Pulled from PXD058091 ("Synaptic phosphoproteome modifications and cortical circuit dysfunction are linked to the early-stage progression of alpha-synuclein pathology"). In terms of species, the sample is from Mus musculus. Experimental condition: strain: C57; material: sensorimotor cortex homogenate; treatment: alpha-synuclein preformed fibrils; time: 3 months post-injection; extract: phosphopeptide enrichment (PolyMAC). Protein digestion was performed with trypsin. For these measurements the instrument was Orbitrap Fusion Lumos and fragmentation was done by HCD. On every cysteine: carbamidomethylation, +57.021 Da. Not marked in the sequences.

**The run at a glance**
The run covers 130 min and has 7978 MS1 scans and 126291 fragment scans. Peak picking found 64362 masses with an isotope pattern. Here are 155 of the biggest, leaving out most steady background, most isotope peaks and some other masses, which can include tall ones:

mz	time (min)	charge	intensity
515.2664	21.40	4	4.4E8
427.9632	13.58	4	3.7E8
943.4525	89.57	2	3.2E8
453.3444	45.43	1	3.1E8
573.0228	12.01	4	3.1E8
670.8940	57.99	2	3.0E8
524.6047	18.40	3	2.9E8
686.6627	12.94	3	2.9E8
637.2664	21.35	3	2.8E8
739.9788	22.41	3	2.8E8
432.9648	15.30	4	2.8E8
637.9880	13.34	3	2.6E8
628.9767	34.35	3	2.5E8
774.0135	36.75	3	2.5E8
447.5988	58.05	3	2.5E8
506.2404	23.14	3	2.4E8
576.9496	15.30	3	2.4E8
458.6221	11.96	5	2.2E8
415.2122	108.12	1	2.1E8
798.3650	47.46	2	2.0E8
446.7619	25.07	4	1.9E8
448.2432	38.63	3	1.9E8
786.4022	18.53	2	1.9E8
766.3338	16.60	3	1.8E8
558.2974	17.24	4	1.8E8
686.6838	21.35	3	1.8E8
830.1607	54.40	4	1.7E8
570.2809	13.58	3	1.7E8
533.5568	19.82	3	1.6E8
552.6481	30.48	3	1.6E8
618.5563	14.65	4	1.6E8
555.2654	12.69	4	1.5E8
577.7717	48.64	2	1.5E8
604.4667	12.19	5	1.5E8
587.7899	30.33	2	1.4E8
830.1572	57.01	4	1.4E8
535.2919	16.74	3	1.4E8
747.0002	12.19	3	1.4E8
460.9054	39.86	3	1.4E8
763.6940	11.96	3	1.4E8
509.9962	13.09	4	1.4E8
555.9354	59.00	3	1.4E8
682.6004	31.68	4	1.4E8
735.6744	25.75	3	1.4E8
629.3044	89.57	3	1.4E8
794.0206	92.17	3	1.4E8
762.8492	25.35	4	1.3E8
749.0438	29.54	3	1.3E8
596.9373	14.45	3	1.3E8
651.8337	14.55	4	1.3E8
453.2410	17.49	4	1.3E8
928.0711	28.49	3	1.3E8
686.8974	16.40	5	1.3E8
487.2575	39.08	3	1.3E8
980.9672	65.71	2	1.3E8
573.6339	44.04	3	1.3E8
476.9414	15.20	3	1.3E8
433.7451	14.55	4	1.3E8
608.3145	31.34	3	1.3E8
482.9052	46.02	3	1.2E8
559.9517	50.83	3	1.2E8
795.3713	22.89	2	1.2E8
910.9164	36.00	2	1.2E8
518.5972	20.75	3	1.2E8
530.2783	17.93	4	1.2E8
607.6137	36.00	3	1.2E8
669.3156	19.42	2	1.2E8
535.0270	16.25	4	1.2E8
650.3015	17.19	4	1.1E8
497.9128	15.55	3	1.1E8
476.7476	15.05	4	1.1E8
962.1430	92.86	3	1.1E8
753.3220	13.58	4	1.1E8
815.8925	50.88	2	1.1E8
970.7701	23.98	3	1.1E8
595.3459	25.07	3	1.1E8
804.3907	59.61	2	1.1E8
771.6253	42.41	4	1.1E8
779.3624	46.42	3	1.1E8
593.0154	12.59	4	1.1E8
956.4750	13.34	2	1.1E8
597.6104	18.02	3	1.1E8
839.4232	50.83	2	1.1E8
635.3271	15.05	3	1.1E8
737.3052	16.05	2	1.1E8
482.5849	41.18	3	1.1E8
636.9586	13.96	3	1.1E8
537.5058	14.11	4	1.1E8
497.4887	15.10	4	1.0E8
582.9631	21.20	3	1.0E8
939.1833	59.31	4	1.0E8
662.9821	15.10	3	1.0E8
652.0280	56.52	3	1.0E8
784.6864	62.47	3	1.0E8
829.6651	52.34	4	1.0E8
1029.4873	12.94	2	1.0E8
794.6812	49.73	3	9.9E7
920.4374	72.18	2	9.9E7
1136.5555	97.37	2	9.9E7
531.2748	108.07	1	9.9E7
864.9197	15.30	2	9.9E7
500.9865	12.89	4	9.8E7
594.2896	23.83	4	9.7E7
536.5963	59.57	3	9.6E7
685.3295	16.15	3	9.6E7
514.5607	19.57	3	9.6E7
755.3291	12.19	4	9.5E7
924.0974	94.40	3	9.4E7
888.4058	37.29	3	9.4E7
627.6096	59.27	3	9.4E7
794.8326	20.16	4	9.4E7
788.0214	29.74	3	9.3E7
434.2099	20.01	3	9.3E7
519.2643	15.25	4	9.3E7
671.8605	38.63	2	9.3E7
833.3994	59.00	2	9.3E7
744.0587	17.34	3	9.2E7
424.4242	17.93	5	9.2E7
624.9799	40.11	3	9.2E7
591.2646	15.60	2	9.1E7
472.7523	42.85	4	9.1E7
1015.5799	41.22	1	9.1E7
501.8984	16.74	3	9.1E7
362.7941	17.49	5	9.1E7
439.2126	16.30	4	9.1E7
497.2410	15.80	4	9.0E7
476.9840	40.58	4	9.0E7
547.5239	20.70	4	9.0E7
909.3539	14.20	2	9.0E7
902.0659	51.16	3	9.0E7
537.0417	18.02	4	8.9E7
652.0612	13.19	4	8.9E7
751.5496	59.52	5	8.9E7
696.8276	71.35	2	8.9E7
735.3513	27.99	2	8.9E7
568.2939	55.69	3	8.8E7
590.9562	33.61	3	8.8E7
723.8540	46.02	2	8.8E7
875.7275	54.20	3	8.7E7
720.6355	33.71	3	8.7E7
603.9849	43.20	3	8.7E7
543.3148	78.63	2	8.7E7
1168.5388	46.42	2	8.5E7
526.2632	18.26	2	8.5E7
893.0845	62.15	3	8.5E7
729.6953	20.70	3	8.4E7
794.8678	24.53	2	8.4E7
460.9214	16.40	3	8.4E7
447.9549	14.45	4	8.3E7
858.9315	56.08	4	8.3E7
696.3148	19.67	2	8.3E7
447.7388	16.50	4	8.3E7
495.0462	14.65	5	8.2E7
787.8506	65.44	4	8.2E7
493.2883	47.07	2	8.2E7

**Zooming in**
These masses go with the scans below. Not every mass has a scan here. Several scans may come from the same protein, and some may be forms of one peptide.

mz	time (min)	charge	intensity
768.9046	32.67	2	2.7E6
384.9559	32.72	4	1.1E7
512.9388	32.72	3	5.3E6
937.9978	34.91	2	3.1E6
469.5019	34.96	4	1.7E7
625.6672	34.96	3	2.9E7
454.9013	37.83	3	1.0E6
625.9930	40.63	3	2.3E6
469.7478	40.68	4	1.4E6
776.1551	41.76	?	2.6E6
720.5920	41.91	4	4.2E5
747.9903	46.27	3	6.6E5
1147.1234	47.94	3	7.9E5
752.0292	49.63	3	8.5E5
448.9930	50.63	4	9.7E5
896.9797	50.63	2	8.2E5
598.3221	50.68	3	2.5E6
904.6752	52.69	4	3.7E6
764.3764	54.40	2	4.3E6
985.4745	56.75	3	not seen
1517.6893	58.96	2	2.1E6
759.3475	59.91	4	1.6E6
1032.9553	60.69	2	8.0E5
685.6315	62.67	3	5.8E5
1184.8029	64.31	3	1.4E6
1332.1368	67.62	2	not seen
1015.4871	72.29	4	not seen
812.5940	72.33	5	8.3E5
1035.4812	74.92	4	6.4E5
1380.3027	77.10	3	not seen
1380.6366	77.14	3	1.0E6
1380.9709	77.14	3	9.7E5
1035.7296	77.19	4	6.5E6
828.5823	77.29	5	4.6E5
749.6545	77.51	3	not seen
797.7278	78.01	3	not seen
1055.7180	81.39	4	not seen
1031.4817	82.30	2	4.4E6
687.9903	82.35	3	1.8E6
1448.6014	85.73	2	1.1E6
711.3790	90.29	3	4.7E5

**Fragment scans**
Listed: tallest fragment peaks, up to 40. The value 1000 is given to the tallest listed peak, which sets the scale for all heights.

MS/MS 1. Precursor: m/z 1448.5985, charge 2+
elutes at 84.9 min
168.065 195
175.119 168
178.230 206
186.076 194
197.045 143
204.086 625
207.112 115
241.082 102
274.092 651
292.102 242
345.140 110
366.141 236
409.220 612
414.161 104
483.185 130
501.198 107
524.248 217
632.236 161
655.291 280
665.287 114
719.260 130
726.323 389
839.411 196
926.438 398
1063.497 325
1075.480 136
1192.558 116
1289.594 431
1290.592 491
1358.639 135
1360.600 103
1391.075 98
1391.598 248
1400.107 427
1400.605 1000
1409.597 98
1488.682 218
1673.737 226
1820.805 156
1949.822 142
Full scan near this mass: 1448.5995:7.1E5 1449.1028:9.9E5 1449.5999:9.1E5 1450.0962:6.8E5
First choice: SEQSSMSIEFGQES[+79.9663]PEHSLAMDFSR
Est. probability: 98%
Fragment matches:
409.220 y3
1290.592 y11 iso1
1289.594 y11
926.438 y8
726.323 y6
1063.497 y9
655.291 y5
524.248 y4
839.411 y7
175.119 y1
632.236 b6-H2O
719.260 b7-H2O
1192.558 y10
345.140 b3
501.198 b5-H2O
414.161 b4-H2O

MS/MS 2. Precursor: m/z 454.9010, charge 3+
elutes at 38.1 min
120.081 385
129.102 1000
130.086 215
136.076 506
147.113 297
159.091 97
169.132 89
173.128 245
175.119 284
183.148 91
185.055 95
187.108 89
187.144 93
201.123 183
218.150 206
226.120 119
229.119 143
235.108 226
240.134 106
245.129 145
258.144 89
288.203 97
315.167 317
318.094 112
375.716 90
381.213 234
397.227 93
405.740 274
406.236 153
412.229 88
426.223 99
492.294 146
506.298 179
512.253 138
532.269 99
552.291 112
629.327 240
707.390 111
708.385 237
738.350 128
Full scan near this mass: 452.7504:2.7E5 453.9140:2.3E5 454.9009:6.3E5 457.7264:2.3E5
First choice: LDHKFD[-18.0106]LMYAK
Est. probability: 65%
Not ruled out: LD[-18.0106]HKFDLMYAK - 20%; anything else - 15%
Fragment matches (best match):
129.102 y1-H2O
136.076 immonium Y
120.081 immonium F
147.113 y1
381.213 y3
130.086 y1-NH3
218.150 y2
201.123 a2
229.119 b2
512.253 y4
738.350 b6
426.223 b7 2+

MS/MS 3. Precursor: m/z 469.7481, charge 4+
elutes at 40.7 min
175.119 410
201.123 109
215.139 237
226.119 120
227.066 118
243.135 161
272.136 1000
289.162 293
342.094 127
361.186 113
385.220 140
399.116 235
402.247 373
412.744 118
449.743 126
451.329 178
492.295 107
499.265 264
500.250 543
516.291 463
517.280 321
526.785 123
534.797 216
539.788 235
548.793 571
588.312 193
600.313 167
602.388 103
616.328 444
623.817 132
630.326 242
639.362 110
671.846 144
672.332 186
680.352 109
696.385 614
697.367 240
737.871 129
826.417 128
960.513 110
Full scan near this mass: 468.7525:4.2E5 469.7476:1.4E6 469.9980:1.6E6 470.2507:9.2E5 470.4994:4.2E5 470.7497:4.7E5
First choice: RN[+0.9840]LDIERPTYTNLNR
Est. probability: 90%
Fragment matches:
272.136 b2
548.793 b9 2+
500.250 b4
516.291 y4
175.119 y1
402.247 y3
289.162 y2
499.265 y4-NH3
630.326 b10 2+
215.139 int IE-CO
539.788 b9-H2O 2+
672.332 b11-NH3 2+
600.313 y5-NH3
243.135 int IE
671.846 b11-H2O 2+
385.220 b3
623.817 y10-NH3 2+
737.871 b12 2+
449.743 b7 2+
680.352 y11-NH3 2+

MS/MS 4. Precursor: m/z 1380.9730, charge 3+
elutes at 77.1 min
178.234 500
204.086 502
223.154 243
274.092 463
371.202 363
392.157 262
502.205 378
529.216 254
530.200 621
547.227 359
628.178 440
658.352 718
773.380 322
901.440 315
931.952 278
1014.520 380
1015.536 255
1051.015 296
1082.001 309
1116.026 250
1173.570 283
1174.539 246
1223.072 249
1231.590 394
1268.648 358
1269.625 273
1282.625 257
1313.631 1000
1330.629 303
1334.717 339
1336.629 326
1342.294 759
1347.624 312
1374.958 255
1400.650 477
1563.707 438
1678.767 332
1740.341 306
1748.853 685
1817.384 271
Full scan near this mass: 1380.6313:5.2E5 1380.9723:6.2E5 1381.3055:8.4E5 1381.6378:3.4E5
First choice: QS[+79.9663]PDHPTLGASVLHITENGPTEVDYSPSDIQDSSLSHK as its M+2 isotope
Est. probability: 70%
Not ruled out: QS[+79.9663]PDHPTLGASVLHITEN[+0.9840]GPTEVDYSPSDIQDSSLSHK as its M+1 isotope - 15%; anything else - 15%
Fragment matches (best match):
1313.631 y12
658.352 y6
1400.650 y13
628.178 b5-NH3
1563.707 y14
1014.520 y9
371.202 y3
547.227 b5-H3PO4
1678.767 y15
773.380 y7
901.440 y8
1347.624 p-H3PO4 3+

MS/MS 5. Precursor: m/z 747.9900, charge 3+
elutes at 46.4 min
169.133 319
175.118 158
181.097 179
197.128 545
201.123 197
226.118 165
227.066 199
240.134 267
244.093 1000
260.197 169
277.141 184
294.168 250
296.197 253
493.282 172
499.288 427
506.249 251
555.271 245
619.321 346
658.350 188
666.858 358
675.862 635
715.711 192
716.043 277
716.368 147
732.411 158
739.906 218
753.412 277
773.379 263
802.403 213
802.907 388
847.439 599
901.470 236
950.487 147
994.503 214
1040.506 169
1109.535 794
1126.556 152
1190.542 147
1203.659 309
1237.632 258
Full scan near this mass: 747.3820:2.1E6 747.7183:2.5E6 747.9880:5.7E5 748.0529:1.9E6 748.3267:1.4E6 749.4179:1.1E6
First choice: GPTEVDYS[+79.9663]PSDIQDSSLSHK
Est. probability: 30%
Not ruled out: GPTEVDY[+79.9663]SPSDIQDSSLSHK - 10%; GPTEVDYSPS[+79.9663]DIQDSSLSHK - 10%; GPT[+79.9663]EVDYSPSDIQDSSLSHK - 5%; anything else - 45%
Fragment matches (best match):
773.379 y7
658.350 y6

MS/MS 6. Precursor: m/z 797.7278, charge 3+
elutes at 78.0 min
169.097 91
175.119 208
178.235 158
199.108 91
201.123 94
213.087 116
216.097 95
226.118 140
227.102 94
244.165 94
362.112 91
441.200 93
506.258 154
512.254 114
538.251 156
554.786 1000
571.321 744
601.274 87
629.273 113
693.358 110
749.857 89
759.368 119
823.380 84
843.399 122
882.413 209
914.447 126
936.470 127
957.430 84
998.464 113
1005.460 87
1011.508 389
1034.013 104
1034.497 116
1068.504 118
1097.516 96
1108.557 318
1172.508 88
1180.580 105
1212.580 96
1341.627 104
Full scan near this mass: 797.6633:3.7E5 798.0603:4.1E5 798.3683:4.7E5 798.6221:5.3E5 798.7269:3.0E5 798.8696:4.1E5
First choice: SQPPS[+79.9663]PGLIASPAPPDLDPEAVR
Est. probability: 50%
Not ruled out: SQPPSPGLIAS[+79.9663]PAPPDLDPEAVR - 35%; anything else - 15%
Fragment matches (best match):
554.786 y10 2+
571.321 y5
1011.508 y9
1108.557 y10
175.119 y1
538.251 int PPDLD
506.258 y9 2+
226.118 int QP
914.447 y8
213.087 int PD
1212.580 b12
1097.516 b11-H2O
216.097 b2
227.102 int PE
441.200 int PDLD
362.112 int PPS[+79.9663]
199.108 int PE-CO
169.097 int PA
957.430 b9

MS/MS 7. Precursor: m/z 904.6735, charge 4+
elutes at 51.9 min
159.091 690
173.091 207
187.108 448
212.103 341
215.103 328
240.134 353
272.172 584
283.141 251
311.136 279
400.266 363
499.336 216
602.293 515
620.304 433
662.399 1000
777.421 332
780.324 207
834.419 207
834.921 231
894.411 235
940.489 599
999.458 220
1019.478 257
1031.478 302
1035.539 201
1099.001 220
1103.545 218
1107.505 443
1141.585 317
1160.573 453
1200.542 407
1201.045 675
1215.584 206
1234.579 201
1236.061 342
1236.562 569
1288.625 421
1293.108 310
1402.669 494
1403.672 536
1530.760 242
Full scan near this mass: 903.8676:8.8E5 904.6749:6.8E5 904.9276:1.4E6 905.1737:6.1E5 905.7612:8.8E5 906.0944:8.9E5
First choice: EAQKYPNAELAWCQEEHKNQGYYDYVKPR as its M+1 isotope
Est. probability: 85%
Not ruled out: anything else - 15%
Fragment matches:
662.399 y5
159.091 immonium W
1201.045 y18 2+ iso1
940.489 y7
272.172 y2
1236.562 y19 2+ iso1
1403.672 y11 iso1
602.293 b5-H2O
1402.669 y11
1160.573 y9
1107.505 y17 2+
620.304 b5
1288.625 y10
1200.542 y18 2+
400.266 y3
1236.061 y19 2+
212.103 int PN
777.421 y6
1031.478 b9
311.136 b3-H2O
283.141 int PNA
1530.760 y12
834.921 y13 2+ iso1
1099.001 y17-NH3 2+
1103.545 y8
499.336 y4
173.091 a2
834.419 y13 2+

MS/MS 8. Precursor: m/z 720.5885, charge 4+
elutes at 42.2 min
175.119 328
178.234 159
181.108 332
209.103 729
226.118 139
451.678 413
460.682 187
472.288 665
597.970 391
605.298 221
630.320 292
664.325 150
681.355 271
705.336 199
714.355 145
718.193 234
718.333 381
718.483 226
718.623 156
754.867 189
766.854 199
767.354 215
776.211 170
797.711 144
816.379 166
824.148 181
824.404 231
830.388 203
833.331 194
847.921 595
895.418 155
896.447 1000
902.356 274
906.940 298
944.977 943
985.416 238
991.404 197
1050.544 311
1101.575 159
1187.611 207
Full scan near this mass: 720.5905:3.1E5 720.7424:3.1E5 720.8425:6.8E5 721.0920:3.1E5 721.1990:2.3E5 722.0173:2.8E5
First choice: DGKDESSNSAPPPWSHHGQALGGSYGLK
Est. probability: 90%
Fragment matches:
896.447 y17 2+
944.977 y18 2+
847.921 y16 2+
451.678 b9-H2O 2+
597.970 y17 3+
1050.544 y11
630.320 y18 3+
902.356 b9-H2O
681.355 y7
1187.611 y12
991.404 b10
833.331 b8
460.682 b9 2+
664.325 y7-NH3

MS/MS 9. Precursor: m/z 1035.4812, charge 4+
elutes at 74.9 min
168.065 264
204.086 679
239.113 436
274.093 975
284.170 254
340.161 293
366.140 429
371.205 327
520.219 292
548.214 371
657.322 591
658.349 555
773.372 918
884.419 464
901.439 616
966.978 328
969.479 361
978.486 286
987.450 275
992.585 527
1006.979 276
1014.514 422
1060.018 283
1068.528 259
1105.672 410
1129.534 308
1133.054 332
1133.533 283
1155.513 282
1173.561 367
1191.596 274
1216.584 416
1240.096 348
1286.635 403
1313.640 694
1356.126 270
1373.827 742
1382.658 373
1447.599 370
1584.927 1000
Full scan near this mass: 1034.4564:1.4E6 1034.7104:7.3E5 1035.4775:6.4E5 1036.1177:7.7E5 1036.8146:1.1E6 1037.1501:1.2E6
First choice: QSPDHPTLGASVLHITENGPTEVDYS[+79.9663]PSDIQDSSLSHK
Est. probability: 55%
Not ruled out: QSPDHPTLGASVLHIT[+79.9663]ENGPTEVDYSPSDIQDSSLSHK - 15%; QSPDHPTLGASVLHITENGPT[+79.9663]EVDYSPSDIQDSSLSHK - 10%; anything else - 20%
Fragment matches (best match):
773.372 y7
1313.640 y12
901.439 y8
657.322 y12 2+
658.349 y6
884.419 y8-NH3
1014.514 y9
1216.584 y11
1286.635 b13-NH3
1382.658 y13-H3PO4
548.214 b5-NH3
1173.561 b12-NH3
969.479 b19-NH3 2+
1240.096 b24-NH3 2+
1133.054 b22-NH3 2+
371.205 y3
1129.534 y10
987.450 b10-NH3
1068.528 b21-NH3 2+
284.170 y2

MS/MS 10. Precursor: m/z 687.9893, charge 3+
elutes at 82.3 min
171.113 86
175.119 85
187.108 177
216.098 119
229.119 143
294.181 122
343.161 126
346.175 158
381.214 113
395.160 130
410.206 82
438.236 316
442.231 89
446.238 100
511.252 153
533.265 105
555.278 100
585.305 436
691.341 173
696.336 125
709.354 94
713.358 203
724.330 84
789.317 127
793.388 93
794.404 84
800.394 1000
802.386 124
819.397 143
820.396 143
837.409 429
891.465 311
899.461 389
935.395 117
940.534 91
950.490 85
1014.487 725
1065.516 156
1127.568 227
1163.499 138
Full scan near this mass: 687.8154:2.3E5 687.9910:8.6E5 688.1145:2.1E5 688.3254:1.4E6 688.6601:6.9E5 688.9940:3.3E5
First choice: LGGDVS[+79.9663]PTQIDVSQFGSFK
Est. probability: 98%
Fragment matches:
800.394 y7
1014.487 y9
585.305 y5
837.409 b9-H3PO4
899.461 y8
438.236 y4
1127.568 y10
713.358 y6
187.108 int VS
1065.516 b11-H3PO4
511.252 b6-H3PO4
229.119 int ID
1163.499 b11
789.317 b8-H2O
343.161 b4
696.336 y6-NH3
294.181 y2
216.098 int SQ
935.395 b9
381.214 y3
555.278 int PTQID
709.354 b8-H3PO4
442.231 b5
171.113 b2
950.490 b10-H3PO4

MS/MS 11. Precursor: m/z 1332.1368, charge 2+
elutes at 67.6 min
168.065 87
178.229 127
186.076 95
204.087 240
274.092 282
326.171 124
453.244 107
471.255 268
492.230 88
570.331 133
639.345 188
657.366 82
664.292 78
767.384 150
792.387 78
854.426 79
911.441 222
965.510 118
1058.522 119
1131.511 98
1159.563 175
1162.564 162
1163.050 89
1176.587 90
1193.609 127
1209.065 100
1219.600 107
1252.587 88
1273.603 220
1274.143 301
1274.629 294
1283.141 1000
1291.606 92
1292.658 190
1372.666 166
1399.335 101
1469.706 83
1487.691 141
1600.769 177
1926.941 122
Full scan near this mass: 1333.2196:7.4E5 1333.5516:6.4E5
First choice: KLGGDVS[+79.9663]PTQIDVSQFGSFKEDTK
Est. probability: 98%
Fragment matches:
1283.141 p-H3PO4 2+
471.255 b5
911.441 y8
1273.603 y11
639.345 b7-H3PO4
1600.769 y14
1159.563 b22-H3PO4 2+
1372.666 y12
1162.564 y22-H3PO4 2+
767.384 y6
1487.691 y13
570.331 b6
1193.609 b12-H3PO4
1926.941 y17
1058.522 y9
965.510 b10-H3PO4
453.244 b5-H2O
1291.606 b12
1176.587 b11
492.230 y4
1469.706 y13-H2O
854.426 y7
792.387 y14-NH3 2+

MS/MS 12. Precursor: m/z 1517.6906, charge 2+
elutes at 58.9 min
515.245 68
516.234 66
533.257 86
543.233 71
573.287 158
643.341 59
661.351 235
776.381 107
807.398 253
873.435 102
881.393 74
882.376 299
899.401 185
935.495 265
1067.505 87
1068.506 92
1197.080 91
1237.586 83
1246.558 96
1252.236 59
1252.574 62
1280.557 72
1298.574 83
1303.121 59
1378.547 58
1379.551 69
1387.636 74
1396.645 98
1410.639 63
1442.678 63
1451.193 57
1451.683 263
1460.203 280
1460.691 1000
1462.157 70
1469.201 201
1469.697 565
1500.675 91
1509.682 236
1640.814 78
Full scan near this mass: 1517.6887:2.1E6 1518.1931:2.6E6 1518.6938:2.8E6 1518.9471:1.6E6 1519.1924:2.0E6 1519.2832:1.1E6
First choice: QGFPDRES[+79.9663]PVSDLTSTGLYQDKQEEK
Est. probability: 30%
Not ruled out: QGFPDRESPVS[+79.9663]DLTSTGLYQDKQEEK - 10%; QGFPDRESPVSDLTS[+79.9663]TGLYQDKQEEK - 5%; QGFPDRESPVSDLT[+79.9663]STGLYQDKQEEK - 5%; anything else - 50%
Fragment matches (best match):
661.351 y5
899.401 b16 2+
776.381 y6
1068.506 y8 iso1
1067.505 y8
533.257 y4
1379.551 b12-NH3 iso1
515.245 y4-H2O
516.234 y4-NH3
643.341 y5-H2O
1378.547 b12-NH3

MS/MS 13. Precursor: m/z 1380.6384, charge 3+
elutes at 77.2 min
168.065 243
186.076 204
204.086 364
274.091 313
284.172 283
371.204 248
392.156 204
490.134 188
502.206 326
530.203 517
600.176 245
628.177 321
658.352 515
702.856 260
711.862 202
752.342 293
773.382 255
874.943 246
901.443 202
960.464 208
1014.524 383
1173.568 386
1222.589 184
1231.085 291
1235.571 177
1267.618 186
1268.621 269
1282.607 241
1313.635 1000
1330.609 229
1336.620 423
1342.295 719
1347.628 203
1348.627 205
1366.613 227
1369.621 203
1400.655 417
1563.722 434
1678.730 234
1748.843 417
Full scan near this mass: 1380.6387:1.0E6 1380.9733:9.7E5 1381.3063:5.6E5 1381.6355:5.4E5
First choice: QS[+79.9663]PDHPTLGASVLHITENGPTEVDYSPSDIQDSSLSHK as its M+1 isotope
Est. probability: 90%
Fragment matches:
1313.635 y12
658.352 y6
1563.722 y14
1400.655 y13
1014.524 y9
628.177 b5-NH3
752.342 b14-NH3 2+
1231.085 b23 2+
284.172 y2
773.382 y7
371.204 y3
1678.730 y15
1366.613 b13-NH3
1369.621 y25-H2O 2+
1347.628 p-H3PO4 3+
901.443 y8
711.862 b14-H3PO4 2+
490.134 b4-H2O

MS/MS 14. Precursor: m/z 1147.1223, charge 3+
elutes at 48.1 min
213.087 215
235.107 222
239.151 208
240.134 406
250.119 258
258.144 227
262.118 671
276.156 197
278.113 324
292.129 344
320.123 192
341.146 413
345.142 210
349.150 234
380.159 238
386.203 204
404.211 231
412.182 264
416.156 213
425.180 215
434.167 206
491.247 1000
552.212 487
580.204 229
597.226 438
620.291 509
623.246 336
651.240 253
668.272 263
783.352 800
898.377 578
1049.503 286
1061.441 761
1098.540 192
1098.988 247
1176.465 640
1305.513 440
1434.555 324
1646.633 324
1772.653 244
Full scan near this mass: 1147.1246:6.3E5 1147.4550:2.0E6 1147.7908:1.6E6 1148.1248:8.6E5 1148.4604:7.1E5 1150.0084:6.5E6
First choice: GDFNYAYQKPENAAGS[+79.9663]PDEEDYDYESQEK
Est. probability: 98%
Fragment matches:
491.247 y4
783.352 y6
1061.441 y8
262.118 int FN
1176.465 y9
898.377 y7
620.291 y5
1305.513 y10
597.226 b5
341.146 int PEN
292.129 a3
278.113 int NY
1434.555 y11
1646.633 y13
412.182 int PENA
668.272 b6
250.119 int NY-CO
651.240 b6-NH3
349.150 int NYA
404.211 y3
580.204 b5-NH3
258.144 y2-H2O
235.107 int YA
213.087 int PD
425.180 int FNY
416.156 b4-H2O
345.142 int ESQ
434.167 b4
386.203 y3-H2O
276.156 y2
320.123 b3

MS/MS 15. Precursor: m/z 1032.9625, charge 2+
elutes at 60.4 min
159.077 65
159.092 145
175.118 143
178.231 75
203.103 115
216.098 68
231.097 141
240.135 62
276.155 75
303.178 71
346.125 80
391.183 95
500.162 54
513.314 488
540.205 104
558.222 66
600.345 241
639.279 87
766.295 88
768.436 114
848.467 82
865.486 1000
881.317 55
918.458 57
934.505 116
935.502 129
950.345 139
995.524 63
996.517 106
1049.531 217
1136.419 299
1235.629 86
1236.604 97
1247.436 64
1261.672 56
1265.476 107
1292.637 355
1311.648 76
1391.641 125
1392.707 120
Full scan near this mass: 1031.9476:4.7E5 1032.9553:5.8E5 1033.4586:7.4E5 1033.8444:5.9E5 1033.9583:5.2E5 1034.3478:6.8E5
First choice: NSAGGTSVGWDS[+79.9663]PPASPLQR as its M+1 isotope
Est. probability: 90%
Fragment matches:
865.486 y8
513.314 y4
1292.637 y12-H3PO4
600.345 y5
1049.531 y10-H3PO4
159.092 immonium W
175.118 y1
935.502 y9-H3PO4 iso1
934.505 y9-H3PO4
768.436 y7
848.467 y8-NH3
303.178 y2
216.098 int SAG
159.077 int SA

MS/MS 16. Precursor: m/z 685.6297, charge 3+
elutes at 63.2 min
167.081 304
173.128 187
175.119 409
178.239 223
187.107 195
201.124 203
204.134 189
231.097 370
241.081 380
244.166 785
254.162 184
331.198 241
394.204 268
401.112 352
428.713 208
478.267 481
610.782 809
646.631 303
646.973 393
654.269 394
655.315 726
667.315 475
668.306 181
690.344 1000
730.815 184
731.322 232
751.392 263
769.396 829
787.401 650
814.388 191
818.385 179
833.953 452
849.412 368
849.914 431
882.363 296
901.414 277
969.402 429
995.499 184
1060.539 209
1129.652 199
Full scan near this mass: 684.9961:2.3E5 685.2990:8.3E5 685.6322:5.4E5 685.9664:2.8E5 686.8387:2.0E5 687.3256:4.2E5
First choice: EECPRPMSIS[+79.9663]PPDFSPK as its M+1 isotope
Est. probability: 95%
Fragment matches:
690.344 y6
769.396 y7-H2O
244.166 y2
787.401 y7
478.267 y4
849.914 y15-H3PO4 2+ iso1
969.402 b8-H2O
654.269 b5-H2O
241.081 b2-H2O
231.097 a2
849.412 y15-H3PO4 2+
401.112 b3-H2O
882.363 b7-H2O
394.204 y7 2+
331.198 y3
428.713 y8-H3PO4 2+
201.124 int SI
173.128 int SI-CO
254.162 int PR
818.385 y14 2+

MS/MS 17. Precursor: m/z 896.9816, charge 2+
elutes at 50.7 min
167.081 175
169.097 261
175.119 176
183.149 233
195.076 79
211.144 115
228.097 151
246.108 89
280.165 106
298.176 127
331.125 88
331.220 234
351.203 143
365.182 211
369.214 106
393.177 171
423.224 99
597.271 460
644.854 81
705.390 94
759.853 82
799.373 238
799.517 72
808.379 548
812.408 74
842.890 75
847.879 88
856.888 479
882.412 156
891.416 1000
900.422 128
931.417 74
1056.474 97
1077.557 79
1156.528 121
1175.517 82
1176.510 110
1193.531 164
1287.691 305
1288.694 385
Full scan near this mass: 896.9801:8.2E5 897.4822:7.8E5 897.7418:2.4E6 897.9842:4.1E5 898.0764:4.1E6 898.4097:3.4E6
First choice: STGFIPIKEDFGPEKK
Est. probability: 90%
Fragment matches:
1288.694 y11 iso1
1287.691 y11
365.182 a4
393.177 b4
228.097 b3-H2O
705.390 y6
246.108 b3
1077.557 y9

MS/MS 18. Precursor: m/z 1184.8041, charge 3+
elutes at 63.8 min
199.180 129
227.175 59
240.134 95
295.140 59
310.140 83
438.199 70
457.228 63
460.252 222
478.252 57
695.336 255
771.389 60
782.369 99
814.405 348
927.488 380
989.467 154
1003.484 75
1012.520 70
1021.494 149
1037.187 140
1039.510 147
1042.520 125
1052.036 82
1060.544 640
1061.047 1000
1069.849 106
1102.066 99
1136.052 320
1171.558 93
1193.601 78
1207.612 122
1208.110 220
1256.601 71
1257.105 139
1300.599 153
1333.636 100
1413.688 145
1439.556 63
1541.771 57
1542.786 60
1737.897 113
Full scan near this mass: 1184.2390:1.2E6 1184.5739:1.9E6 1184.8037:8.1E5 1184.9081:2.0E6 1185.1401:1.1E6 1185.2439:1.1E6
First choice: LLDDISNGY[+79.9663]DDTEDGGHTLGDCSYSYETTEK as its M+2 isotope
Est. probability: 15%
Not ruled out: LLDDISN[+0.9840]GY[+79.9663]DDTEDGGHTLGDCSYSYETTEK as its M+1 isotope - 15%; LLDDISNGYDDTEDGGHT[+79.9663]LGDCSYSYETTEK as its M+2 isotope - 10%; anything else - 60%
Fragment matches (best match):
199.180 a2
1439.556 y12
457.228 b4
771.389 b7
227.175 b2
295.140 y5-H2O 2+
478.252 y4

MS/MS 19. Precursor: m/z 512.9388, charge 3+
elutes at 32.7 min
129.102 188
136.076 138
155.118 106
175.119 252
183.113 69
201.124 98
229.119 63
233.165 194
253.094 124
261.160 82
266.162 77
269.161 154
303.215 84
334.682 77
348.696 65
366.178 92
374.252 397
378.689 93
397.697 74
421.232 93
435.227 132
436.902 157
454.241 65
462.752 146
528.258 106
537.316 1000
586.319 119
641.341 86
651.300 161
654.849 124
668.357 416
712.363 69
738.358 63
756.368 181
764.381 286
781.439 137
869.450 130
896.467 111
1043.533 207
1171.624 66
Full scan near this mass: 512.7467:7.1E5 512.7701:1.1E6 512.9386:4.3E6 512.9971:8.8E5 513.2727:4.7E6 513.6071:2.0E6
First choice: LDHKFDLMYAKR
Est. probability: 99%
Fragment matches:
537.316 y4
668.357 y5
374.252 y3
175.119 y1
1043.533 y8
756.368 b6
436.902 y10 3+
269.161 y4 2+
136.076 immonium Y
781.439 y6
435.227 b7 2+
869.450 b7
253.094 int DH
654.849 y10 2+
586.319 y9 2+
896.467 y7
528.258 int DHKF
201.124 a2
378.689 b6 2+
366.178 b3
641.341 b5
303.215 y2
266.162 int HK
334.682 y5 2+
712.363 y11 2+
1171.624 y9
738.358 b6-H2O
229.119 b2

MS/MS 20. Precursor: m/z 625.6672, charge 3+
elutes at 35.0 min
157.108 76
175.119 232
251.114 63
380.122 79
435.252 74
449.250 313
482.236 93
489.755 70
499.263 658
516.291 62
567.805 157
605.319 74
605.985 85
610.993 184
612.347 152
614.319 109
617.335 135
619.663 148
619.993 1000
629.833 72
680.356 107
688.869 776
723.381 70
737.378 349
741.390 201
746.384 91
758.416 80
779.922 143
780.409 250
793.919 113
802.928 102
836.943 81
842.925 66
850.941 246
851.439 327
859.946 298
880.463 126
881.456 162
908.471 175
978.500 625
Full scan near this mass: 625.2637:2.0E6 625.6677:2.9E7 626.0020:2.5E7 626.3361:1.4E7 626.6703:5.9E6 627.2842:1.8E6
Against scan 3, the neutral mass is about 0.98 Da lighter. Recurring here: that scan's y1 and y4. Moved by the same mass, divided by the ion's charge: that scan's b4 to 499.263, b7 2+ to 449.250, b10 2+ to 629.833, b12 2+ to 737.378.
First choice: RNLDIERPTYTNLNR
Est. probability: 99%
Fragment matches:
619.993 p-NH3 3+
688.869 y11 2+
499.263 b4
978.500 y8
737.378 b12 2+
851.439 y14-NH3 2+
449.250 b7 2+
859.946 y14 2+
780.409 y6
850.941 b14 2+
175.119 y1
741.390 b6
881.456 y7
567.805 y9 2+
612.347 b5
619.663 p-H2O 3+
617.335 y5
880.463 b7-NH3
793.919 b13 2+
680.356 b11 2+
802.928 y13 2+
482.236 b4-NH3
746.384 y12 2+
157.108 y1-H2O
629.833 b10 2+
489.755 y8 2+
723.381 b6-H2O
516.291 y4

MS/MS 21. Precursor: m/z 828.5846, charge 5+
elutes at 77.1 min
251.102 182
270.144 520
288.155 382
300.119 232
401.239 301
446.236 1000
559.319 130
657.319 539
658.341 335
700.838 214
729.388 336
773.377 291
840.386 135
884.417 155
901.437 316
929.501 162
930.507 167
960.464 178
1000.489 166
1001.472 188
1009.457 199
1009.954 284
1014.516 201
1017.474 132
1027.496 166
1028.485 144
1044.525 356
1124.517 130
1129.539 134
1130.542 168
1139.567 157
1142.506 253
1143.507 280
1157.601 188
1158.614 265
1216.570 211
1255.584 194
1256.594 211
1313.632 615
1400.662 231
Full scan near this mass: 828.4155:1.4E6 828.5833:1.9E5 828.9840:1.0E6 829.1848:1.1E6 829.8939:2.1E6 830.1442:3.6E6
First choice: QS[+79.9663]PDHPTLGASVLHITENGPTEVDYSPSDIQDSSLSHK
Est. probability: 30%
Not ruled out: QSPDHPTLGAS[+79.9663]VLHITENGPTEVDYSPSDIQDSSLSHK - 10%; QSPDHPT[+79.9663]LGASVLHITENGPTEVDYSPSDIQDSSLSHK - 5%; QSPDHPTLGASVLHITENGPT[+79.9663]EVDYSPSDIQDSSLSHK - 5%; anything else - 50%
Fragment matches (best match):
1313.632 y12
657.319 y12 2+
270.144 int SSL-H2O
288.155 int SSL
658.341 y6
901.437 y8
773.377 y7
1009.954 b19-NH3 2+ iso1
300.119 int PSD
1400.662 y13
700.838 y13 2+
1216.570 y11
1014.516 y9
1009.457 b19-NH3 2+
1130.542 y10 iso1
884.417 y8-NH3
1129.539 y10

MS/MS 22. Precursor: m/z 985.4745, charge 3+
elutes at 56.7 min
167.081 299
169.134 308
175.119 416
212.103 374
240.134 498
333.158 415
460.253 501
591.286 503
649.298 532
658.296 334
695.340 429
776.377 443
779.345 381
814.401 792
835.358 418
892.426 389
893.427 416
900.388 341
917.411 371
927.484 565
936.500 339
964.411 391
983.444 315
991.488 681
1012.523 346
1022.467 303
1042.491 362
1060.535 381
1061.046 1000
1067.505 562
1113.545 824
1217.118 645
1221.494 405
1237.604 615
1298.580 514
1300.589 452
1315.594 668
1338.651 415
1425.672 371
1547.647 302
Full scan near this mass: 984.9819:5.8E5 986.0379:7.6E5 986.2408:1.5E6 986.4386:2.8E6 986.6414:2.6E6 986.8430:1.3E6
First choice: QGFPDRESPVSDLTSTGLYQDKQEEK
Est. probability: 90%
Fragment matches:
1113.545 b10
1315.594 b12
1237.604 y10
1067.505 y8
649.298 b12-H2O 2+
1298.580 b12-NH3
776.377 y6
333.158 b3
1338.651 y11
917.411 b8
1425.672 y12
900.388 b8-NH3
658.296 b12 2+
Likely co-fragmented peptide: HVNGQDQIVPGLYACGEAACASVHGANR (3+, m/z 984.46): y1 175.119, b7 779.345, b8 892.426, b9 991.488, y10 1042.491

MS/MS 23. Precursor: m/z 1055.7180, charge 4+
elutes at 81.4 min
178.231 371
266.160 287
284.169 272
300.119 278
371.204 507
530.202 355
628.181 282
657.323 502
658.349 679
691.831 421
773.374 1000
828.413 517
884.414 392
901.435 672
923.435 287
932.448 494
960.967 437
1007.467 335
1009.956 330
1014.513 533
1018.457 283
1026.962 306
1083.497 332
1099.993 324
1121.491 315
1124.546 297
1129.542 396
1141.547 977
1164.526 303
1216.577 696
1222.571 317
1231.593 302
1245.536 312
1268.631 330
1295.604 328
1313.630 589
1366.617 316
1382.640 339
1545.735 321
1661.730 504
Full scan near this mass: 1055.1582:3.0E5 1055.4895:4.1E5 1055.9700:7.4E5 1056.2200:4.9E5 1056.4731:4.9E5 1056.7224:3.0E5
First choice: QS[+79.9663]PDHPTLGASVLHITENGPTEVDYS[+79.9663]PSDIQDSSLSHK as its M+1 isotope
Est. probability: 40%
Not ruled out: QSPDHPTLGAS[+79.9663]VLHITENGPTEVDYS[+79.9663]PSDIQDSSLSHK as its M+1 isotope - 15%; QSPDHPT[+79.9663]LGASVLHITENGPTEVDYS[+79.9663]PSDIQDSSLSHK as its M+1 isotope - 10%; QSPDHPTLGAS[+79.9663]VLHITEN[+0.9840]GPT[+79.9663]EVDYSPSDIQDSSLSHK - 10%; anything else - 25%
Fragment matches (best match):
773.374 y7
1216.577 y11
658.349 y6
901.435 y8
1313.630 y12
1014.513 y9
371.204 y3
657.323 y12 2+
932.448 b17 2+
691.831 y13-H3PO4 2+
1129.542 y10
884.414 y8-NH3
1382.640 y13-H3PO4
1295.604 y12-H2O
1545.735 y14-H3PO4
1222.571 b23-NH3 2+
1366.617 b13-NH3
1121.491 y20 2+
266.160 y2-H2O
923.435 b17-H2O 2+
628.181 b5-NH3
300.119 int PSD
284.169 y2

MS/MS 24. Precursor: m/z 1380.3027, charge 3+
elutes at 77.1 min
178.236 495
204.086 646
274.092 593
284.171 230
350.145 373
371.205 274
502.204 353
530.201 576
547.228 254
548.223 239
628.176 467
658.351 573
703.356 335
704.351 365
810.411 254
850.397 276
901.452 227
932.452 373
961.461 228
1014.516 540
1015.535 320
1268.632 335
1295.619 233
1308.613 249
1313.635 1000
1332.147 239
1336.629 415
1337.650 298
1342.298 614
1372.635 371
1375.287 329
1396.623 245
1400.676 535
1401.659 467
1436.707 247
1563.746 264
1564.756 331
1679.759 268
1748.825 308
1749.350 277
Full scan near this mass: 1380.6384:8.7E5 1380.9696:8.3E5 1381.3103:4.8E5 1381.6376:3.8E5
First choice: QS[+79.9663]PDHPTLGASVLHITENGPTEVDYSPSDIQDSSLSHK
Est. probability: 85%
Not ruled out: anything else - 15%
Fragment matches:
1313.635 y12
658.351 y6
1014.516 y9
1400.676 y13
628.176 b5-NH3
932.452 b17 2+
350.145 int PDH
1564.756 y14 iso1
371.205 y3
1563.746 y14
547.228 b5-H3PO4
1295.619 y12-H2O
284.171 y2
901.452 y8

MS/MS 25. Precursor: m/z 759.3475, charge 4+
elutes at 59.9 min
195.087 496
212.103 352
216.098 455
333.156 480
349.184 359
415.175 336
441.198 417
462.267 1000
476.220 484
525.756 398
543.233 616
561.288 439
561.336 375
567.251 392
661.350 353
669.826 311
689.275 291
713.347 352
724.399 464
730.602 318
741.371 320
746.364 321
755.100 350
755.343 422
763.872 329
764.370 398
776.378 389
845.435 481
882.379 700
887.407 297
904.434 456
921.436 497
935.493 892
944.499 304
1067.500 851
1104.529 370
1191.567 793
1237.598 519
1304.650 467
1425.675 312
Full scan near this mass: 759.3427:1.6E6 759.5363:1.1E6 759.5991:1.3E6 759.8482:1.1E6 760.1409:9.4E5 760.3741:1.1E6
Against scan 22, the neutral mass is about 79.96 Da heavier. Recurring here: scan 22's b3, y6, y8, y10 and y12.
First choice: QGFPDRES[+79.9663]PVSDLTSTGLYQDKQEEK
Est. probability: 90%
Fragment matches:
1067.500 y8
1237.598 y10
921.436 y16 2+
333.156 b3
904.434 y7
755.343 y13-NH3 2+
764.370 y13 2+ iso1
776.378 y6
661.350 y5
713.347 y12 2+
755.100 p-NH3 4+
763.872 y13 2+
1425.675 y12
669.826 y11 2+
887.407 y7-NH3
689.275 b12-H2O 2+

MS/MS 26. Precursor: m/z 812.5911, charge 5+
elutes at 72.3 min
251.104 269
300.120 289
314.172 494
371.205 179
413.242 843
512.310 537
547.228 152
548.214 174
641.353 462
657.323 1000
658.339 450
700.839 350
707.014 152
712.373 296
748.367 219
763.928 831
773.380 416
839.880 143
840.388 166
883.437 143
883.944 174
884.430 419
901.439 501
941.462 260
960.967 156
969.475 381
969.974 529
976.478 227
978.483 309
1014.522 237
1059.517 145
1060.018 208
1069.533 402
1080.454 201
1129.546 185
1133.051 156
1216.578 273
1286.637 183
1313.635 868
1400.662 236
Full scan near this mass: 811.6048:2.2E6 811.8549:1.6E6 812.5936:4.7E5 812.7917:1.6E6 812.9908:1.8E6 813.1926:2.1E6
Compared with scan 24, the neutral mass is about 79.97 Da lighter. Recurring here: that scan's y3, y8, y9, y12 and y13.
First choice: QSPDHPTLGASVLHITENGPTEVDYSPSDIQDSSLSHK
Est. probability: 90%
Fragment matches:
657.323 y12 2+
1313.635 y12
969.974 b19-NH3 2+ iso1
901.439 y8
773.380 y7
969.475 b19-NH3 2+
700.839 y13 2+
300.120 int SPD
1216.578 y11
251.104 int YS
1014.522 y9
1400.662 y13
1129.546 y10
1286.637 b13-NH3
371.205 y3
548.214 b5-NH3
883.944 b17-NH3 2+
840.388 y15 2+ iso1
1133.051 b22-NH3 2+
547.228 b5-H2O
839.880 y15 2+
883.437 y8-H2O

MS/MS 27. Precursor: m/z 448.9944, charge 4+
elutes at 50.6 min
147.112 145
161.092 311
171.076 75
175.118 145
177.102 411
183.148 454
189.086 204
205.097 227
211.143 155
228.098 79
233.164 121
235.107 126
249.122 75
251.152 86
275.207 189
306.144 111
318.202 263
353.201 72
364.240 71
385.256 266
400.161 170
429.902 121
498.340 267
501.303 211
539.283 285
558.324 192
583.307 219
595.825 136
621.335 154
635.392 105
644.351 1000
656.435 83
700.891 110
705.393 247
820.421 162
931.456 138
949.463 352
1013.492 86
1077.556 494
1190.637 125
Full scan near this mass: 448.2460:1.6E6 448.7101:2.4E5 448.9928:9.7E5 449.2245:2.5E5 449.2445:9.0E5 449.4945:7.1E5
First choice: STGFIPIKEDFGPEKK
Est. probability: 99%
Fragment matches:
644.351 y11 2+
1077.556 y9
183.148 int IP-CO
177.102 int GF-CO
949.463 y8
161.092 a2
539.283 y9 2+
705.393 y6
205.097 int GF
583.307 int PIKED
501.303 y4
189.086 b2
558.324 y5
275.207 y2
820.421 y7
211.143 int IP
147.112 y1
931.456 y8-H2O
595.825 y10 2+
1190.637 y10
429.902 y11 3+
306.144 int TGF
700.891 y12 2+
251.152 y4 2+
228.098 b3-H2O
171.076 b2-H2O
353.201 y6 2+

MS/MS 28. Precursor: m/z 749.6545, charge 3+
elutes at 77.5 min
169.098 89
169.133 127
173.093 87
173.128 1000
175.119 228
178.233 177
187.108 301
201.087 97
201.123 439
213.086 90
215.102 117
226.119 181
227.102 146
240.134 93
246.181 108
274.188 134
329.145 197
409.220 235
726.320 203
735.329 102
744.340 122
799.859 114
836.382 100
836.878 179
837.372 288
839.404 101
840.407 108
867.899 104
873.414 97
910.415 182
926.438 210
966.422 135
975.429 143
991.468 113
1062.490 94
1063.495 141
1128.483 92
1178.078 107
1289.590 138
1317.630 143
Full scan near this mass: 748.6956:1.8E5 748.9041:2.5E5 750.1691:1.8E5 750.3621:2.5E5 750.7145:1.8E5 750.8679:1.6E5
Relative to scan 1, this peptide measures about 649.24 Da lighter. Shared peaks include that scan's y1, y3, y6, y7, y8, y9 and y11.
First choice: SIEFGQES[+79.9663]PEHSLAMDFSR
Est. probability: 99%
Fragment matches:
173.128 a2
201.123 b2
837.372 y15-H3PO4 2+ iso1
409.220 y3
175.119 y1
926.438 y8
726.320 y6
836.878 y15-H3PO4 2+
227.102 int PE
1063.495 y9
1289.590 y11
840.407 y7 iso1
839.404 y7

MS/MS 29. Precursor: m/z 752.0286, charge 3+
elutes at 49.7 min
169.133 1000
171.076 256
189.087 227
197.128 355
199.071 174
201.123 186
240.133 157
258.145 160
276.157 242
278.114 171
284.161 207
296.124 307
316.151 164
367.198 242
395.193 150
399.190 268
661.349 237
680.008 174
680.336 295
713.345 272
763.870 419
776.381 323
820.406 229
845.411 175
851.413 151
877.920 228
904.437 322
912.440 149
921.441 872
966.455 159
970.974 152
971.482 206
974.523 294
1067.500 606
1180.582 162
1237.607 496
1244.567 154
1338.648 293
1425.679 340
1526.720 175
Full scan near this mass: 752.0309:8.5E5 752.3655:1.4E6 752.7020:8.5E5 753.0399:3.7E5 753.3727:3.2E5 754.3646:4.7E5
Relative to scan 22, the neutral mass is about 700.34 Da lighter. Recurring here: that scan's y6, y8, y10, y11 and y12.
First choice: ESPVSDLTSTGLYQDKQEEK
Est. probability: 99%
Fragment matches:
169.133 int PV-CO
921.441 y16 2+
1067.500 y8
1237.607 y10
763.870 y13 2+
197.128 int PV
1425.679 y12
776.381 y6
904.437 y7
296.124 b3-H2O
1338.648 y11
713.345 y12 2+
399.190 int PVSD
276.157 y2
661.349 y5
820.406 y14 2+
877.920 y15 2+
189.087 a2
284.161 int SPV
971.482 y17 2+ iso1
1526.720 y13
199.071 b2-H2O
316.151 int SDL
1180.582 y9
258.145 y2-H2O
970.974 y17 2+
395.193 b4-H2O
912.440 y16-H2O 2+

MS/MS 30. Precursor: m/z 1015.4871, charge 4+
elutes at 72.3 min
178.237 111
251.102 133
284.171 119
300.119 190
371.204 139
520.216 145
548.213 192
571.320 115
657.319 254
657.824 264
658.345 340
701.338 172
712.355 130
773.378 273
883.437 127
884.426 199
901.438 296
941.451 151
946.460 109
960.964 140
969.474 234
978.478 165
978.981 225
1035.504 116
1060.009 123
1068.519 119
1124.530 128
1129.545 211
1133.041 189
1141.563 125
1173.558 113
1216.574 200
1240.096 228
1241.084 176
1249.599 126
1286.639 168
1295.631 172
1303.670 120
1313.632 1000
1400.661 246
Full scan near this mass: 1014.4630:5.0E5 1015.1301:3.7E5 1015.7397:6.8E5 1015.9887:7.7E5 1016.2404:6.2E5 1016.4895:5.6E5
The same neutral mass as scan 26, in a different charge state and at about the same time. Shared peaks include that scan's y3, y7, y8, y10, y11, y12, y12 2+ and y13.
First choice: QSPDHPTLGASVLHITENGPTEVDYSPSDIQDSSLSHK
Est. probability: 90%
Fragment matches:
1313.632 y12
658.345 y6
901.438 y8
773.378 y7
657.824 y12 2+ iso1
657.319 y12 2+
1400.661 y13
969.474 b19-NH3 2+
1240.096 b24-NH3 2+
1129.545 y10
1216.574 y11
548.213 b5-NH3
300.119 int SPD
1133.041 b22-NH3 2+
1295.631 y12-H2O
1286.639 b13-NH3
371.204 y3
251.102 int YS
712.355 b14-NH3 2+
883.437 y8-H2O
1249.599 y35 3+
1141.563 b22 2+
1303.670 b13
1068.519 b21-NH3 2+
284.171 y2
571.320 y5
1173.558 b12-NH3

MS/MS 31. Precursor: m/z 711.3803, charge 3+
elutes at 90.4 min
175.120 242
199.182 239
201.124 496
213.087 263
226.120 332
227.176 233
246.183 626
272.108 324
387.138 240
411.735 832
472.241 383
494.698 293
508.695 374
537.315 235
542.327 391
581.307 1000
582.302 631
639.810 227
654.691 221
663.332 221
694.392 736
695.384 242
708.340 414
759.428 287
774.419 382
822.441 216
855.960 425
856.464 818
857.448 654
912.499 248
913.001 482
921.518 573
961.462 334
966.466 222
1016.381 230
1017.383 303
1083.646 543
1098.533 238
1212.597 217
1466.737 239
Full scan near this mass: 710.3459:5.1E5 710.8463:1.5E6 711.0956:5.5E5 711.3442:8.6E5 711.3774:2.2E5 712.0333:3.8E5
First choice: DLKDPHSSAFLNLIGYVSR
Est. probability: 90%
Fragment matches:
581.307 y5
694.392 y6
921.518 y8
201.124 a2
472.241 b4
175.120 y1
1098.533 b10
663.332 b12 2+
822.441 y15-NH3 2+

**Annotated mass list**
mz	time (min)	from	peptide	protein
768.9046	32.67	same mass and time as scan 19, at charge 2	LDHKFDLMYAKR	Tuba1a (or a close relative)
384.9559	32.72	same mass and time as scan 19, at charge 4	LDHKFDLMYAKR	Tuba1a (or a close relative)
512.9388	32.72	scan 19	LDHKFDLMYAKR	Tuba1a (or a close relative)
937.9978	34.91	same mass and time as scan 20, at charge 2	RNLDIERPTYTNLNR	Tuba1a (or a close relative)
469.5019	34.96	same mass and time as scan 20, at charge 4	RNLDIERPTYTNLNR	Tuba1a (or a close relative)
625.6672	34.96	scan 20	RNLDIERPTYTNLNR	Tuba1a (or a close relative)
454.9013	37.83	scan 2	LDHKFD[-18.0106]LMYAK (site uncertain)	Tuba1a (or a close relative)
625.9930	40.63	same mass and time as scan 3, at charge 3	RN[+0.9840]LDIERPTYTNLNR	Tuba1a (or a close relative)
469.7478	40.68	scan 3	RN[+0.9840]LDIERPTYTNLNR	Tuba1a (or a close relative)
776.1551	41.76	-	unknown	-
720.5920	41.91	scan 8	DGKDESSNSAPPPWSHHGQALGGSYGLK	Cobl
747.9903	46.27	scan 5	GPTEVDYS[+79.9663]PSDIQDSSLSHK (only a guess)	Map1b, if the peptide is right
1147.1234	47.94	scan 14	GDFNYAYQKPENAAGS[+79.9663]PDEEDYDYESQEK	Map1b
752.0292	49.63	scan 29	ESPVSDLTSTGLYQDKQEEK	Map1b
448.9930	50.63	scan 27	STGFIPIKEDFGPEKK	Map1b
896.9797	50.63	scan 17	STGFIPIKEDFGPEKK	Map1b
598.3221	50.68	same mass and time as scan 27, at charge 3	STGFIPIKEDFGPEKK	Map1b
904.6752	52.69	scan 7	EAQKYPNAELAWCQEEHKNQGYYDYVKPR as its M+1 isotope	Ogdh
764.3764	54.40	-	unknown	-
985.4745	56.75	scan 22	QGFPDRESPVSDLTSTGLYQDKQEEK	Map1b
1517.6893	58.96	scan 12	QGFPDRES[+79.9663]PVSDLTSTGLYQDKQEEK (only a guess)	Map1b, if the peptide is right
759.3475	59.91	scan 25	QGFPDRES[+79.9663]PVSDLTSTGLYQDKQEEK	Map1b
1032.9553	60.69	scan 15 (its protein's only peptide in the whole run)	NSAGGTSVGWDS[+79.9663]PPASPLQR as its M+1 isotope	Snta1 (rests on one peptide)
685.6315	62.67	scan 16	EECPRPMSIS[+79.9663]PPDFSPK as its M+1 isotope	Map1b
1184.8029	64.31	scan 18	LLDDISNGY[+79.9663]DDTEDGGHTLGDCSYSYETTEK as its M+2 isotope (only a guess)	Map1b, if the peptide is right
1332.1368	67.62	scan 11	KLGGDVS[+79.9663]PTQIDVSQFGSFKEDTK	Map1b
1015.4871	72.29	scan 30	QSPDHPTLGASVLHITENGPTEVDYSPSDIQDSSLSHK	Map1b
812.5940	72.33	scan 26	QSPDHPTLGASVLHITENGPTEVDYSPSDIQDSSLSHK	Map1b
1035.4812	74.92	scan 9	QSPDHPTLGASVLHITENGPTEVDYS[+79.9663]PSDIQDSSLSHK (site uncertain)	Map1b
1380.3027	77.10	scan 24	QS[+79.9663]PDHPTLGASVLHITENGPTEVDYSPSDIQDSSLSHK	Map1b
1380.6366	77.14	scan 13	QS[+79.9663]PDHPTLGASVLHITENGPTEVDYSPSDIQDSSLSHK as its M+1 isotope	Map1b
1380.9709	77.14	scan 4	QS[+79.9663]PDHPTLGASVLHITENGPTEVDYSPSDIQDSSLSHK as its M+2 isotope (uncertain)	Map1b
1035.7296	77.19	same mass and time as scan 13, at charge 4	QS[+79.9663]PDHPTLGASVLHITENGPTEVDYSPSDIQDSSLSHK as its M+1 isotope	Map1b
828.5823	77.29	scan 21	QS[+79.9663]PDHPTLGASVLHITENGPTEVDYSPSDIQDSSLSHK (only a guess)	Map1b, if the peptide is right
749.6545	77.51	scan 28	SIEFGQES[+79.9663]PEHSLAMDFSR	Map1b
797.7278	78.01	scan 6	SQPPS[+79.9663]PGLIASPAPPDLDPEAVR (site uncertain)	Crocc
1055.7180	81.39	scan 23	QS[+79.9663]PDHPTLGASVLHITENGPTEVDYS[+79.9663]PSDIQDSSLSHK as its M+1 isotope (only a guess)	Map1b, if the peptide is right
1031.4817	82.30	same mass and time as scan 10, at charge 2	LGGDVS[+79.9663]PTQIDVSQFGSFK	Map1b
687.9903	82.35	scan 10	LGGDVS[+79.9663]PTQIDVSQFGSFK	Map1b
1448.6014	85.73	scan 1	SEQSSMSIEFGQES[+79.9663]PEHSLAMDFSR	Map1b
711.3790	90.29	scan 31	DLKDPHSSAFLNLIGYVSR	Blvra

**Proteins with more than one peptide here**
- Scans 1, 4, 9, 10, 11, 13, 14, 16, 17, 22, 24, 25, 26, 27, 28, 29 and 30: 10 peptides of Microtubule-associated protein 1B (Map1b, P14873). These scans cover residues 1431-1472, 1491-1514, 1607-1623, 1636-1698 and 1862-1890 of its 2464 residues. Scans 5, 12, 18, 21 and 23 may belong here too.
- Scans 2, 3, 19 and 20: 3 peptides of Tubulin alpha-1A chain (Tuba1a, P68369). These scans cover residues 215-229 and 391-402 of its 451 residues. Each could also come from a close relative.